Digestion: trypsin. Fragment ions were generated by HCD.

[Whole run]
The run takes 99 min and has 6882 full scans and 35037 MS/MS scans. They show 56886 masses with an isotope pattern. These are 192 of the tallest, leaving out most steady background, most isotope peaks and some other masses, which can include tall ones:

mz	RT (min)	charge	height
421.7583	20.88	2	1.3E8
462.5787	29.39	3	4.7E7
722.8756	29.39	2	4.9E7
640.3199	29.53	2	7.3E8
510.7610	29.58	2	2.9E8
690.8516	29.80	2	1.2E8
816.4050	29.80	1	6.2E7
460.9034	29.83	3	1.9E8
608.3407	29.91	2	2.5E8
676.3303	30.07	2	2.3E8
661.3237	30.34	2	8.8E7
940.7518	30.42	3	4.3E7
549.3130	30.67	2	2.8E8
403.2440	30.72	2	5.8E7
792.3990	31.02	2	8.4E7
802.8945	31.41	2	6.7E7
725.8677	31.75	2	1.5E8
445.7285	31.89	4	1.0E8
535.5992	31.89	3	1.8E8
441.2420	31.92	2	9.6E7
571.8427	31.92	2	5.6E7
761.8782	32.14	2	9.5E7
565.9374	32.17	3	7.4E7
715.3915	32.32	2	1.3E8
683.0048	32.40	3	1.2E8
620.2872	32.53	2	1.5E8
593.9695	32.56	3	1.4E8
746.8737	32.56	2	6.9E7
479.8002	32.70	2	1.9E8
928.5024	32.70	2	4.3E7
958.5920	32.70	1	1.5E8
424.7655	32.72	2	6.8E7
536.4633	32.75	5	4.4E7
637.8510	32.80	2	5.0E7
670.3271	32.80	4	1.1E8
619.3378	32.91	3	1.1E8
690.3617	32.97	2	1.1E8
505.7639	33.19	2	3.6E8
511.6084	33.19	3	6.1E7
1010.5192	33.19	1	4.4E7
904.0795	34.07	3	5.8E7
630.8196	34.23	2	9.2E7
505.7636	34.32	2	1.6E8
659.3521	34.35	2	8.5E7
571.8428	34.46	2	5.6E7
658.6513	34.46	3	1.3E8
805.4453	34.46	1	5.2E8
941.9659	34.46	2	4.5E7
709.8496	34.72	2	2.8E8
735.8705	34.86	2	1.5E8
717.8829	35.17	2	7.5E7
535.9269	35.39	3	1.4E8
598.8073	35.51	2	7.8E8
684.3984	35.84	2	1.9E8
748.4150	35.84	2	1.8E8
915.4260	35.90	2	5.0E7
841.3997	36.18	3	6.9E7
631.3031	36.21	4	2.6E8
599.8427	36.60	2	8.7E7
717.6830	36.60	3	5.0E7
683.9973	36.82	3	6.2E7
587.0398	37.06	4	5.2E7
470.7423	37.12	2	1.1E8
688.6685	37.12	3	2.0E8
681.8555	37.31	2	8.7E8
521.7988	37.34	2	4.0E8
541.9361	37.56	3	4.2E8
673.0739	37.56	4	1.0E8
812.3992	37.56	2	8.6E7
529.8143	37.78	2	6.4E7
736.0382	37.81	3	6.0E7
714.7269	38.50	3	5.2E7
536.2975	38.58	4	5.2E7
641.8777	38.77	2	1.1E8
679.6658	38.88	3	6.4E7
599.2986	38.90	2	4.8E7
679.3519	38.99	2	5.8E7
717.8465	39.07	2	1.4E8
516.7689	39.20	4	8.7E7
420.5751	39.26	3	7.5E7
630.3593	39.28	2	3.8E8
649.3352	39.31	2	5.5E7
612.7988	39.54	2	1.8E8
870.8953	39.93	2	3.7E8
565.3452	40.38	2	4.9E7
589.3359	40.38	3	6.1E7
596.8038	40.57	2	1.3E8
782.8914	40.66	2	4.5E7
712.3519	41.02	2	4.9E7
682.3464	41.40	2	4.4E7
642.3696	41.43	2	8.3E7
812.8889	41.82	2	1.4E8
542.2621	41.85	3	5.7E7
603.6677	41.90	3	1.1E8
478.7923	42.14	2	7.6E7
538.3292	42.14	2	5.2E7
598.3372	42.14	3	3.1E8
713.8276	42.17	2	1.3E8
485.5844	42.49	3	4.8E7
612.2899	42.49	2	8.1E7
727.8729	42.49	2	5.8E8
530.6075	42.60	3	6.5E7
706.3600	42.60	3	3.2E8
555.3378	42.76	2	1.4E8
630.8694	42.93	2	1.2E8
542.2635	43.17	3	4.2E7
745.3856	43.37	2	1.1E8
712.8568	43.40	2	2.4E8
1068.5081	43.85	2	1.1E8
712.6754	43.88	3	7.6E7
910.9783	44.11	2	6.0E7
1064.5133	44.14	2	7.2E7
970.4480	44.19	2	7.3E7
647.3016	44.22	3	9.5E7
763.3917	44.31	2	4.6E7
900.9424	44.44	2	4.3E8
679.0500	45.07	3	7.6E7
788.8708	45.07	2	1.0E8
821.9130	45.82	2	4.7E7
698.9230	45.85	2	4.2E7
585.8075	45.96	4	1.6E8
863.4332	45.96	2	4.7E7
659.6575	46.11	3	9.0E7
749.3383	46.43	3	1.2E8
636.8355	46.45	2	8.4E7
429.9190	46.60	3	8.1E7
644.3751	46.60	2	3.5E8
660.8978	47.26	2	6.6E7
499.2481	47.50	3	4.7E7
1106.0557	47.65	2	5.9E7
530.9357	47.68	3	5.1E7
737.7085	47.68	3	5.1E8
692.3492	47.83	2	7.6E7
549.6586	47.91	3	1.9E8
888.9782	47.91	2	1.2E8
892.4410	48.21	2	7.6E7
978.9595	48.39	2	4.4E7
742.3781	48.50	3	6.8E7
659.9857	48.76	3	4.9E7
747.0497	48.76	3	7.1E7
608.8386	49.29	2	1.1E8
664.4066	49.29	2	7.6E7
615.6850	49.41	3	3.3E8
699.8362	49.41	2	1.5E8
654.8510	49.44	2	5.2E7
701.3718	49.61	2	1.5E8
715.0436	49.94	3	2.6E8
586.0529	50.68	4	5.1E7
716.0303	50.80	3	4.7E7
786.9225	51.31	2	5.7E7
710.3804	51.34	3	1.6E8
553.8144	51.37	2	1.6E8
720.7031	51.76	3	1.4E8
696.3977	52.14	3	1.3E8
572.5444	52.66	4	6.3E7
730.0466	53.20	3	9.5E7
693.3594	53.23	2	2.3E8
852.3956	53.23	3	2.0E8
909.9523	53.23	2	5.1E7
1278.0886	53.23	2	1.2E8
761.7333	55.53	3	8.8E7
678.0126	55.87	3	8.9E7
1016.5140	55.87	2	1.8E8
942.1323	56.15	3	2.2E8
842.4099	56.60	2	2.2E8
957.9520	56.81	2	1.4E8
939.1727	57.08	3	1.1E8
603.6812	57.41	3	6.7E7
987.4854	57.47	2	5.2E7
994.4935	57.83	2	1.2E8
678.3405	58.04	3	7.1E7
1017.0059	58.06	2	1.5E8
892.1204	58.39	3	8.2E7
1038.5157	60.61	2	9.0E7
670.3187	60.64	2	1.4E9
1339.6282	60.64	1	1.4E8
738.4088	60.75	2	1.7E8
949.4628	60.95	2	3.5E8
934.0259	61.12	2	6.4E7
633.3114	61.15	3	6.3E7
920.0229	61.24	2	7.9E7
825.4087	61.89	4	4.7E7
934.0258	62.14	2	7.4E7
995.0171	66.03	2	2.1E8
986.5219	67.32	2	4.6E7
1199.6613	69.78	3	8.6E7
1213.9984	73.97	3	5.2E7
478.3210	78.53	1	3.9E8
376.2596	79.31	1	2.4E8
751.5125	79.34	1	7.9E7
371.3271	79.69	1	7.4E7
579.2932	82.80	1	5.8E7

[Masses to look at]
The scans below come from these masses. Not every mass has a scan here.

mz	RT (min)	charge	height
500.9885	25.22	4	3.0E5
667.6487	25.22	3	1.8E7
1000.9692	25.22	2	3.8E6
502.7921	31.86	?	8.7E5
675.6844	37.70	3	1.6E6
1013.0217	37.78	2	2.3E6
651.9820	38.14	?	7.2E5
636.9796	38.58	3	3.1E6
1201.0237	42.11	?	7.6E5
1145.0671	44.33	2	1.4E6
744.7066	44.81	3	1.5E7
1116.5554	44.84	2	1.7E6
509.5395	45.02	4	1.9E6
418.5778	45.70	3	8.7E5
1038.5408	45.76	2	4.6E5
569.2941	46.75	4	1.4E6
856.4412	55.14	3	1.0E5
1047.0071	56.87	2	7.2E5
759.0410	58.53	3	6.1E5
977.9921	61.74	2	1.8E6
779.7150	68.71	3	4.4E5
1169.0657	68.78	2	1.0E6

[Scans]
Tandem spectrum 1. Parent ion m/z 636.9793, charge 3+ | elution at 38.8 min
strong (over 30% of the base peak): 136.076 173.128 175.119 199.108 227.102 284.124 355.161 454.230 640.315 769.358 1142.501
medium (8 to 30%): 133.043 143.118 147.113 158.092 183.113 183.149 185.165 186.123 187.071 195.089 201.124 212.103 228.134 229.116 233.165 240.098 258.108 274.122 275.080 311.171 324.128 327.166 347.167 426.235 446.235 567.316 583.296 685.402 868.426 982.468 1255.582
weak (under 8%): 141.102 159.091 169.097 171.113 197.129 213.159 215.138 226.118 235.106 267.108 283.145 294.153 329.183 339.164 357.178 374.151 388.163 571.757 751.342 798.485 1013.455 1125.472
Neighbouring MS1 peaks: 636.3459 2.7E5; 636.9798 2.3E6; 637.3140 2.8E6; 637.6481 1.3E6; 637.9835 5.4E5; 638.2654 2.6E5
Marked peaks: 175.12: y1, 347.17: y3, 446.24: y4, 583.30: y5, 640.32: y6, 769.36: y7, 868.43: y8, 982.47: y9, 1142.50: y10, 571.76: y10++, 1255.58: y11, 201.12: b2, 158.09: y1-NH3, 283.15: y5-H2O++, 751.34: y7-H2O, 1125.47: y10-NH3, 183.11: b2-H2O, 173.13: a2, 143.12: int. AV-CO, 171.11: int. AV, 185.17: int. VI-CO, 187.07: int. EG, 195.09: int. GH, 199.11: int. PE-CO, 213.16: int. VI, 227.10: int. PE, 228.13: int. GAV, 229.12: int. VE, 240.10: int. EGA-H2O, 258.11: int. EGA, 274.12: int. IC(cam), 275.08: int. C(cam)N, 284.12: int. PEG, 294.15: int. GHV, 324.13: int. EGH, 355.16: int. PEGA, 357.18: int. EGAV, 374.15: int. C(cam)NV, 388.16: int. IC(cam)N, 454.23: int. PEGAV, 567.32: int. PEGAVI, 133.04: immonium C(cam)
Potential peptides:
- SIPEGAVIC(cam)NVEGHVGDR (0.99)

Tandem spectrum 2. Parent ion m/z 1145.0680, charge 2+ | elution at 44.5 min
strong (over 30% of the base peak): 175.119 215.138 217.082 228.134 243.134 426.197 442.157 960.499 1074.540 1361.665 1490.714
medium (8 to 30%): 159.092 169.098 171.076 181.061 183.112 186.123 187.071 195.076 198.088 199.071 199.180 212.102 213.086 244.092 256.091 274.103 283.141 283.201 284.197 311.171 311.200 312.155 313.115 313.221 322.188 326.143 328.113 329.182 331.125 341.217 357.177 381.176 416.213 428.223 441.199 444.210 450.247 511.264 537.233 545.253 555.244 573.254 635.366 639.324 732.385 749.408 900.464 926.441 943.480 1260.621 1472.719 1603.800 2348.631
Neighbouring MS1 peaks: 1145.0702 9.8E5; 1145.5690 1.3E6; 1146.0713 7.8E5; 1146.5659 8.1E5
Marked peaks: 175.12: y1, 322.19: y2, 450.25: y3, 635.37: y4, 749.41: y5, 960.50: y7, 1074.54: y8, 1260.62: y9, 1361.67: y10, 1490.71: y11, 1603.80: y12, 243.13: b2, 573.25: b6, 732.39: y5-NH3, 943.48: y7-NH3, 1472.72: y11-H2O, 312.16: b3-H2O, 441.20: b4-H2O, 555.24: b6-H2O, 215.14: a2, 545.25: a6, 187.07: int. EG, 199.07: int. ES-H2O, 212.10: int. NP, 217.08: int. ES, 228.13: int. GGL, 244.09: int. EGG, 256.09: int. SEG-H2O, 274.10: int. SEG, 284.20: int. GLI, 326.14: int. NPN, 331.13: int. SEGG, 341.22: int. GGLI, 357.18: int. EGGL, 428.22: int. NK(cam)Q, 511.26: int. PNNK(cam), 639.32: int. PNNK(cam)Q, 159.09: immonium W
Potential peptides:
- IESEGGLIETWNPNNK(cam)QFR (0.90)

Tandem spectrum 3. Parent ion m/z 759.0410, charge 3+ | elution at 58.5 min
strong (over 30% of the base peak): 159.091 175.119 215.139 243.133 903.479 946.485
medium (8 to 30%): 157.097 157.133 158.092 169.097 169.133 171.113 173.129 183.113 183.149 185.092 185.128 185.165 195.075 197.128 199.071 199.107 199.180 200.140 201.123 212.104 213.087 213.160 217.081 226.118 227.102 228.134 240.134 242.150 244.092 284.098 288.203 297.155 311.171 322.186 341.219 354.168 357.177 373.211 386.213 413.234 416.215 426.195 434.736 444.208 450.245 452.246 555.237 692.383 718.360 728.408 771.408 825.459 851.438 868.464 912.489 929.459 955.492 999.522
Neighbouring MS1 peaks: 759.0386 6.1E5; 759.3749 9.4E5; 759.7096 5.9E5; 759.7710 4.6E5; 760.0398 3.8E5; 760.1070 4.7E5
Marked peaks: none made
Potential peptides: unassigned

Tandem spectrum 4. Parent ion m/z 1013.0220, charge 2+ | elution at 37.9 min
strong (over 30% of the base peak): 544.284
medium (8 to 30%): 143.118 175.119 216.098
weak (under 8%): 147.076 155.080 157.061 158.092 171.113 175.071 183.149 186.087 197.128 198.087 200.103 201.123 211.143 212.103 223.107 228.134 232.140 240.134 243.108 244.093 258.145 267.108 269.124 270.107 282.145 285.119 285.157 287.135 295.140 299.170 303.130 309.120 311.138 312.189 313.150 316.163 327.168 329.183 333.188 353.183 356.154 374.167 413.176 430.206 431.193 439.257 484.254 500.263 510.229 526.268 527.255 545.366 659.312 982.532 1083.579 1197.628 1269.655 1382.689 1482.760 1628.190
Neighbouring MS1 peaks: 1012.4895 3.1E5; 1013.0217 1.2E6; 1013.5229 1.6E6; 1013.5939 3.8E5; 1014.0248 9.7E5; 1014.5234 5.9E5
Marked peaks: 175.12: y1, 232.14: y2, 333.19: y3, 544.28: y5, 659.31: y6, 982.53: y9, 1083.58: y10, 1197.63: y11, 171.11: b2, 258.15: b3, 158.09: y1-NH3, 316.16: y3-NH3, 430.21: y4-NH3, 240.13: b3-H2O, 327.17: b4-H2O, 143.12: a2, 147.08: int. SS-CO, 157.06: int. SS-H2O, 175.07: int. SS, 183.15: int. PI-CO, 186.09: int. NA, 198.09: int. SQ-H2O, 200.10: int. QA, 201.12: int. IS, 211.14: int. PI, 212.10: int. PN, 216.10: int. SQ, 269.12: int. SQA-H2O, 285.12: int. SSQ-H2O, 285.16: int. AVN, 287.14: int. SQA, 295.14: int. NTP-H2O, 299.17: int. QAV, 303.13: int. SSQ, 312.19: int. TPI, 313.15: int. NTP, 374.17: int. SSQA, 439.26: int. PILD
Potential peptides:
- GISSQAVNANTPILDPNTGR (0.99)

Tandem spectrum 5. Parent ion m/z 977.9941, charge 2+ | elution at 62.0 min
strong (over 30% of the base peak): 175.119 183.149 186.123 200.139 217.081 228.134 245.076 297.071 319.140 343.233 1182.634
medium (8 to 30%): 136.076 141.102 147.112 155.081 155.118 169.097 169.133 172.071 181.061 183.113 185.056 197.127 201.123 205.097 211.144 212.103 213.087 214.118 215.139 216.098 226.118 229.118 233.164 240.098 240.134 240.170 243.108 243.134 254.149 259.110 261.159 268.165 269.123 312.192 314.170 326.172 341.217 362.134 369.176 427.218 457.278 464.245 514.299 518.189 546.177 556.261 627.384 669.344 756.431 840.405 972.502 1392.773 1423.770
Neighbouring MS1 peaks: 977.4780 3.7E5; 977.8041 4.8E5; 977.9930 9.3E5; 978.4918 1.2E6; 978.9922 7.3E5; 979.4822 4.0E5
Marked peaks: 147.11: y1, 343.23: y3, 457.28: y4, 514.30: y5, 627.38: y6, 756.43: y7, 972.50: y9, 1182.63: y11, 1392.77: y13, 245.08: b2, 546.18: b5-NH3, 217.08: a2, 269.12: int. GNP, 312.19: int. PLT, 319.14: int. FGN, 427.22: int. PLTD, 556.26: int. PLTDE, 669.34: int. PLTDEL
Potential peptides:
- DEFGNPIPLTDELGNPVK (0.99)

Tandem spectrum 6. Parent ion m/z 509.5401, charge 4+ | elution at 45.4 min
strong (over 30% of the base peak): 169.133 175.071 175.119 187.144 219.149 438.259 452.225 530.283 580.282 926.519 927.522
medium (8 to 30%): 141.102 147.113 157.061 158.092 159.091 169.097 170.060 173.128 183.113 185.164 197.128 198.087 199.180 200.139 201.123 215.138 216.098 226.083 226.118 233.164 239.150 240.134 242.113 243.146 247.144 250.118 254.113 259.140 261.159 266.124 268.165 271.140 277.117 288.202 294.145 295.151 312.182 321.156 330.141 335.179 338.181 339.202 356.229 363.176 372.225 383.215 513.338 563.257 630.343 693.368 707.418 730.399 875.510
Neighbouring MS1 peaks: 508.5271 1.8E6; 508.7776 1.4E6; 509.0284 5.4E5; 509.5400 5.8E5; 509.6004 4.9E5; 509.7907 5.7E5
Marked peaks: 147.11: y1, 513.34: y5, 707.42: y7, 875.51: y9, 438.26: y9++, 243.15: b2, 356.23: b3, 530.28: b5, 693.37: b14++, 630.34: b19+++, 226.12: b2-NH3, 339.20: b3-NH3
Potential peptides:
- AK(carb)LSSGDVFVIPAGHPVAVK (0.35)
- (carb)-AKLSSGDVFVIPAGHPVAVK (0.05)
Positional isomers that this scan does not fully resolve.

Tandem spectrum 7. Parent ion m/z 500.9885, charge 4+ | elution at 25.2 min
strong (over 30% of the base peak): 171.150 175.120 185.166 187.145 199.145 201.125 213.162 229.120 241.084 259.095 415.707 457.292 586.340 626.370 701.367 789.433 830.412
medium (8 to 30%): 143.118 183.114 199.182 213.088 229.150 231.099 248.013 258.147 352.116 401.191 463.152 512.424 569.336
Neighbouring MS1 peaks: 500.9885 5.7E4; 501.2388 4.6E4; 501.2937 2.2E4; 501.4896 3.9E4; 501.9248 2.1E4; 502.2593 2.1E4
Marked peaks: 175.12: y1, 457.29: y4, 229.15: y4++, 586.34: y5, 701.37: y6, 830.41: y7, 415.71: y7++, 199.15: b2, 171.15: a2, 201.13: int. VE-CO, 229.12: int. VE, 231.10: int. EE-CO, 241.08: int. EE-H2O, 259.10: int. EE
Potential peptides:
- VVEEEEEEVVEDEPGKR (0.90)

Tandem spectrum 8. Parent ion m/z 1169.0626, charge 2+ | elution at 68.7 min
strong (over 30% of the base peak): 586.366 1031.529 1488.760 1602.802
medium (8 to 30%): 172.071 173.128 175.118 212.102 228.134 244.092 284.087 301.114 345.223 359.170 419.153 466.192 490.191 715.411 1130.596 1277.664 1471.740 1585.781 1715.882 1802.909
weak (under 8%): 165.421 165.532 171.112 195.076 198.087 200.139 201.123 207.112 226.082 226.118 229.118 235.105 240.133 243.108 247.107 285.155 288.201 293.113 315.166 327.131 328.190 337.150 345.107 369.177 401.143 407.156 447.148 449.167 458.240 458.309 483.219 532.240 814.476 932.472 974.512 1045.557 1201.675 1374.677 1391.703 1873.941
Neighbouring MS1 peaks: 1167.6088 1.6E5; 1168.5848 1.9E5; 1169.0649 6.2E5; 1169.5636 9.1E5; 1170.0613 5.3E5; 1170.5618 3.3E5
Marked peaks: 175.12: y1, 288.20: y2, 345.22: y3, 458.31: y4, 586.37: y6, 715.41: y7, 814.48: y8, 974.51: y9, 1031.53: y10, 1130.60: y11, 1277.66: y12, 1391.70: y13, 1488.76: y14, 1602.80: y15, 1715.88: y16, 1802.91: y17, 1873.94: y18, 172.07: b2, 301.11: b3, 1374.68: y13-NH3, 1471.74: y14-NH3, 1585.78: y15-NH3, 284.09: b3-NH3, 447.15: b4-NH3, 171.11: int. LG, 173.13: int. SL-CO, 200.14: int. LN-CO, 201.12: int. SL, 207.11: int. YA-CO, 212.10: int. NP, 226.08: int. NE-H2O, 228.13: int. LN, 229.12: int. VE, 235.11: int. YA, 244.09: int. NE, 293.11: int. EY, 315.17: int. SLN, 359.17: int. PNF, 407.16: int. NEY, 458.24: int. PNFV
Potential peptides:
- GNEYASLNPNFVGC(cam)VEGALGIR (0.90)

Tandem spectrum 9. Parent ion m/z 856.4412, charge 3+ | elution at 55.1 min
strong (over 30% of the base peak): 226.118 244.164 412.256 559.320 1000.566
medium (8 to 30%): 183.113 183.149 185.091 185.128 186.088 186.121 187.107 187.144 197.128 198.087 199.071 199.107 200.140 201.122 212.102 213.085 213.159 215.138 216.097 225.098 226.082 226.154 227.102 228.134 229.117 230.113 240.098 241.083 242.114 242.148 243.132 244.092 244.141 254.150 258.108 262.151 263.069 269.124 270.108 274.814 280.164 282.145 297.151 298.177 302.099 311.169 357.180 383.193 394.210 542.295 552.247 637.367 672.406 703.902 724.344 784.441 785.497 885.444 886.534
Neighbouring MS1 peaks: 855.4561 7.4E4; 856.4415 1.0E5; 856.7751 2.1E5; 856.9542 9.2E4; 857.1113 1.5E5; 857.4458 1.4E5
Marked peaks: 262.15: y2, 559.32: y5, 280.16: y5++, 672.41: y6, 785.50: y7, 886.53: y8, 1000.57: y9, 244.14: y2-H2O, 542.30: y5-NH3, 254.15: b3-H2O, 311.17: b4-H2O, 244.16: a3, 298.18: int. IPS, 302.10: int. DEG
Potential peptides:
- GLTGSDEGLHSLSNQANTLIPSLSR (0.90)

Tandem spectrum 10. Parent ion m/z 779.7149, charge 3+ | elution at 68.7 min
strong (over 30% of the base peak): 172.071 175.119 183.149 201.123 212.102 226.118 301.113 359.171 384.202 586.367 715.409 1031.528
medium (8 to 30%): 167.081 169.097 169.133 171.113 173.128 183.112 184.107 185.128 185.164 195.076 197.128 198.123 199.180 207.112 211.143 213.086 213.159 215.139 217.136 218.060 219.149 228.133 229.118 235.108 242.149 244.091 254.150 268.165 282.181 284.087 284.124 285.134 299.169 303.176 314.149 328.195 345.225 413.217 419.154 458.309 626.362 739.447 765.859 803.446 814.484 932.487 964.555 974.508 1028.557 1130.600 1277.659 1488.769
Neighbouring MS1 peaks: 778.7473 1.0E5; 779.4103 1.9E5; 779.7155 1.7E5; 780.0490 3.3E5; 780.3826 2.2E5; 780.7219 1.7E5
The same neutral mass as scan 8, in a different charge state and at about the same time. Shared peaks include that scan's y6, y7, y8, y9, y10, y11, y12 and y14.
Marked peaks: 175.12: y1, 345.23: y3, 458.31: y4, 586.37: y6, 715.41: y7, 814.48: y8, 974.51: y9, 1031.53: y10, 1130.60: y11, 1277.66: y12, 1488.77: y14, 172.07: b2, 301.11: b3, 328.20: y3-NH3, 284.09: b3-NH3, 242.15: int. GAL, 299.17: int. GALG, 359.17: int. PNF
Potential peptides:
- GNEYASLNPNFVGC(cam)VEGALGIR (0.99)

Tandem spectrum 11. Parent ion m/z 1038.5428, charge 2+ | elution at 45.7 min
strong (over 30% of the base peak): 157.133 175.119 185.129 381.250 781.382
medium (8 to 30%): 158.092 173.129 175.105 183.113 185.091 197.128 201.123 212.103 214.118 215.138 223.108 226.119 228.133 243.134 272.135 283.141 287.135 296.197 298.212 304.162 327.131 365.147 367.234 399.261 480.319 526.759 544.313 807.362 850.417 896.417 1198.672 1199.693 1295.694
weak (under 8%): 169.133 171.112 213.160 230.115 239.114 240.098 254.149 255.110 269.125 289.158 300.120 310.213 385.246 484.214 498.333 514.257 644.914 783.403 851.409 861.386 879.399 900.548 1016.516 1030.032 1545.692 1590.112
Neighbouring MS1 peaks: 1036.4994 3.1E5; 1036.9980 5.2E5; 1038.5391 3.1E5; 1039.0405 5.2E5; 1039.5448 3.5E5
Marked peaks: 175.12: y1, 304.16: y2, 781.38: y6, 896.42: y7, 185.13: b2, 298.21: b3, 399.26: b4, 498.33: b5, 1295.69: b12, 158.09: y1-NH3, 287.14: y2-NH3, 514.26: y4-NH3, 381.25: b4-H2O, 480.32: b5-H2O, 157.13: a2, 1030.03: p-NH3++, 173.13: int. TV-CO, 183.11: int. TV-H2O, 185.09: int. SP, 197.13: int. LT-H2O, 201.12: int. TV, 212.10: int. PN, 213.16: int. VL, 215.14: int. LT, 228.13: int. NL, 243.13: int. LE, 272.14: int. DR, 327.13: int. PND, 365.15: int. SYN
Potential peptides:
- AILTVLSPNDRN(deam)SYNLER (0.80)

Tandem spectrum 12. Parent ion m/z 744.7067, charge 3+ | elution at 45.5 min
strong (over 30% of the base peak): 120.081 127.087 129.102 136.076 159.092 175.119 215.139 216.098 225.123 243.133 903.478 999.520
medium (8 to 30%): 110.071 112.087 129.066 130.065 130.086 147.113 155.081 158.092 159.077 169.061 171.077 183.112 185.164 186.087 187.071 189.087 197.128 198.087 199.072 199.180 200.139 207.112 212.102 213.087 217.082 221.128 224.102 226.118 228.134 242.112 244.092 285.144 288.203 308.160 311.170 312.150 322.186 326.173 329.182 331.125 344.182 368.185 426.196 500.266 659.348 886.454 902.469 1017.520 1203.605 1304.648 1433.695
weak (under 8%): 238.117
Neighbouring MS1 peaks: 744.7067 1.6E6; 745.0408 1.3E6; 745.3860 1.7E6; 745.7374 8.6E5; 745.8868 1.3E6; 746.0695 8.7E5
Relative to scan 2, the neutral mass is about 57.02 Da lighter. The peaks in common include scan 2's b2, y1 and y2. Moved by the same mass: that scan's y7 to 903.48, y8 to 1017.52, y9 to 1203.61, y10 to 1304.65, y11 to 1433.70.
Marked peaks: 175.12: y1, 322.19: y2, 903.48: y7, 1017.52: y8, 1203.61: y9, 1304.65: y10, 1433.70: y11, 243.13: b2, 158.09: y1-NH3, 886.45: y7-NH3, 225.12: b2-H2O, 215.14: a2, 228.13: int. GGL, 244.09: int. EGG, 331.13: int. SEGG, 112.09: immonium R-NH3, 120.08: immonium F, 159.09: immonium W
Potential peptides:
- IESEGGLIETWNPNNKQFR (0.90)
Likely also present: ELTFPGSVQEINR (2+), giving 344.18: b3, 659.35: y5, 902.47: y8, 999.52: y9

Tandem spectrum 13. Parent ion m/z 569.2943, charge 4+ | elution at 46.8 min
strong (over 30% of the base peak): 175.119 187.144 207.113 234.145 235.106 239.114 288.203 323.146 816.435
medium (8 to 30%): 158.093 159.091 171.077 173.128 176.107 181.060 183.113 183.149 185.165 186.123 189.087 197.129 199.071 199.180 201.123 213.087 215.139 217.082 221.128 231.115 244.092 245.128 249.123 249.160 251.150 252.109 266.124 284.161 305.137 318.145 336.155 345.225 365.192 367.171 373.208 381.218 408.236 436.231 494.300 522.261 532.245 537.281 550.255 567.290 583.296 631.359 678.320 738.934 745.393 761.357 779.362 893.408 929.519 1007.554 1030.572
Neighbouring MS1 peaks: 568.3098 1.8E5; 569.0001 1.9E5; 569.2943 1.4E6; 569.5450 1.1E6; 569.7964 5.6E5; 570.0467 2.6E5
Marked peaks: 234.15: y2, 381.22: y3, 494.30: y4, 631.36: y5, 745.39: y6, 373.21: y6++, 816.44: y7, 929.52: y8, 1030.57: y9, 217.08: b2, 199.07: b2-H2O, 550.26: b5-H2O, 678.32: b6-H2O, 779.36: b7-H2O, 893.41: b8-H2O, 189.09: a2, 318.15: int. SFT-H2O, 323.15: int. ANH, 336.16: int. SFT, 365.19: int. NHL, 367.17: int. THQ, 436.23: int. IANH
Potential peptides:
- ESITHQTNVSFTIANHLFSK (0.90)

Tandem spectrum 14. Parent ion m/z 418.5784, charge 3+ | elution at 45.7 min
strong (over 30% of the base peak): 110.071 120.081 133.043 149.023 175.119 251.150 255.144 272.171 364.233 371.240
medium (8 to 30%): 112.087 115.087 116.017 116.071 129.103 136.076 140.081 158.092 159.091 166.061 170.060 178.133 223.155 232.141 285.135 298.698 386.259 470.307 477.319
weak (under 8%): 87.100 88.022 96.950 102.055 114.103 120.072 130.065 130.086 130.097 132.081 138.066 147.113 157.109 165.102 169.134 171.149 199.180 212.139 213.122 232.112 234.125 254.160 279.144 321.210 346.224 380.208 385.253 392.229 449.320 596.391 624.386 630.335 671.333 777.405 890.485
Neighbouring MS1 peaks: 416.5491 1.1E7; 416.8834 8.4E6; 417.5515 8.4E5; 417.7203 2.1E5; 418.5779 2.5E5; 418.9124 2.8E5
Marked peaks: 175.12: y1, 272.17: y2, 371.24: y3, 470.31: y4, 630.34: y5, 777.41: y6, 890.49: y7, 364.23: b3, 477.32: b4, 624.39: b5, 157.11: y1-H2O, 158.09: y1-NH3, 254.16: y2-H2O, 255.14: y2-NH3, 346.22: b3-H2O, 199.18: a2, 449.32: a4, 596.39: a5, 223.16: int. IH-CO, 251.15: int. IH, 110.07: immonium H, 112.09: immonium R-NH3, 120.08: immonium F, 133.04: immonium C(cam)
Potential peptides:
- LIHLFC(cam)VVPR (0.95)

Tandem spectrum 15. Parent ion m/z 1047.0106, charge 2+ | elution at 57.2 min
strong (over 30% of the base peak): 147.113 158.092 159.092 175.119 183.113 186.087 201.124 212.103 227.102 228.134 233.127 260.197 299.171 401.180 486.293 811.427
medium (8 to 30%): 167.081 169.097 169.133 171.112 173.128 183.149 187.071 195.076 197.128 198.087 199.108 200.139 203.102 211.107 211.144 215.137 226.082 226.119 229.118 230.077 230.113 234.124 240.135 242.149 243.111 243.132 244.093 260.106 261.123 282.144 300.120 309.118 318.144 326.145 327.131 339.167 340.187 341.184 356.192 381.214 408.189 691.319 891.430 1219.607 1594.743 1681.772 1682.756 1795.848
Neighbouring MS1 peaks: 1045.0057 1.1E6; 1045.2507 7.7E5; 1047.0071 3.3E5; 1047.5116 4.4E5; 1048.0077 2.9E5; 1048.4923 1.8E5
Marked peaks: 175.12: y1, 691.32: y5, 891.43: y7, 1219.61: y11, 1594.74: y15, 1681.77: y16, 186.09: b2, 299.17: b3, 282.14: b3-NH3, 158.09: a2, 228.13: int. GGL
Potential peptides:
- NAILSGC(cam)SAGGLTSILQC(cam)DR (0.90)

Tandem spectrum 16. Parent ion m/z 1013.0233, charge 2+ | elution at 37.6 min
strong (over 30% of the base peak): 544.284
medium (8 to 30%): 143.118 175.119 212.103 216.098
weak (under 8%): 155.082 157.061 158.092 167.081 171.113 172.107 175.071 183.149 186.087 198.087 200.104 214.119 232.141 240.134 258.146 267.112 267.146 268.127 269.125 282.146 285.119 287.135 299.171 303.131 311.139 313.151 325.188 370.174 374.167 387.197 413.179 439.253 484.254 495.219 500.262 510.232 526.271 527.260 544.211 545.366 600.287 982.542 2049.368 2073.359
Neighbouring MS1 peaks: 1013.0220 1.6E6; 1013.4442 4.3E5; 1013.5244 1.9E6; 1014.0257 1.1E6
Same precursor as scan 4 and at about the same time. The peaks in common include scan 4's b2, b3, y1, y2, y5 and y9.
Marked peaks: 175.12: y1, 232.14: y2, 544.28: y5, 982.54: y9, 171.11: b2, 258.15: b3, 158.09: y1-NH3, 527.26: y5-NH3, 240.13: b3-H2O, 143.12: a2, 157.06: int. SS-H2O, 172.11: int. QA-CO, 175.07: int. SS, 186.09: int. NA, 198.09: int. SQ-H2O, 200.10: int. QA, 212.10: int. PN, 214.12: int. VN, 216.10: int. SQ, 269.13: int. SQA-H2O, 285.12: int. SSQ-H2O, 287.14: int. SQA, 299.17: int. QAV, 303.13: int. SSQ, 313.15: int. NTP, 370.17: int. PNTG, 374.17: int. SSQA, 439.25: int. PILD
Potential peptides:
- GISSQAVNANTPILDPNTGR (0.80)

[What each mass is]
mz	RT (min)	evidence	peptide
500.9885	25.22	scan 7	VVEEEEEEVVEDEPGKR
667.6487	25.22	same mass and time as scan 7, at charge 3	VVEEEEEEVVEDEPGKR
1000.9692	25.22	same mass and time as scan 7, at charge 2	VVEEEEEEVVEDEPGKR
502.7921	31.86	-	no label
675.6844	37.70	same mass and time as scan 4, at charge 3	GISSQAVNANTPILDPNTGR
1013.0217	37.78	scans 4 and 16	GISSQAVNANTPILDPNTGR
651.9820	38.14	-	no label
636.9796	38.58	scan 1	SIPEGAVIC(cam)NVEGHVGDR
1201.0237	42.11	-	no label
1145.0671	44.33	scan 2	IESEGGLIETWNPNNK(cam)QFR
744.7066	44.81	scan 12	IESEGGLIETWNPNNKQFR
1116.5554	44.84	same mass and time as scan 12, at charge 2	IESEGGLIETWNPNNKQFR
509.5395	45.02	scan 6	AK(carb)LSSGDVFVIPAGHPVAVK (only a guess)
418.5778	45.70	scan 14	LIHLFC(cam)VVPR
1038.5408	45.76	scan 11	AILTVLSPNDRN(deam)SYNLER (uncertain)
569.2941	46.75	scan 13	ESITHQTNVSFTIANHLFSK
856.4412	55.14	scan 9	GLTGSDEGLHSLSNQANTLIPSLSR
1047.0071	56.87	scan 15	NAILSGC(cam)SAGGLTSILQC(cam)DR
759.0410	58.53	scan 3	no label
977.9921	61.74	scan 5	DEFGNPIPLTDELGNPVK
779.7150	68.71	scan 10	GNEYASLNPNFVGC(cam)VEGALGIR
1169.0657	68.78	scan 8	GNEYASLNPNFVGC(cam)VEGALGIR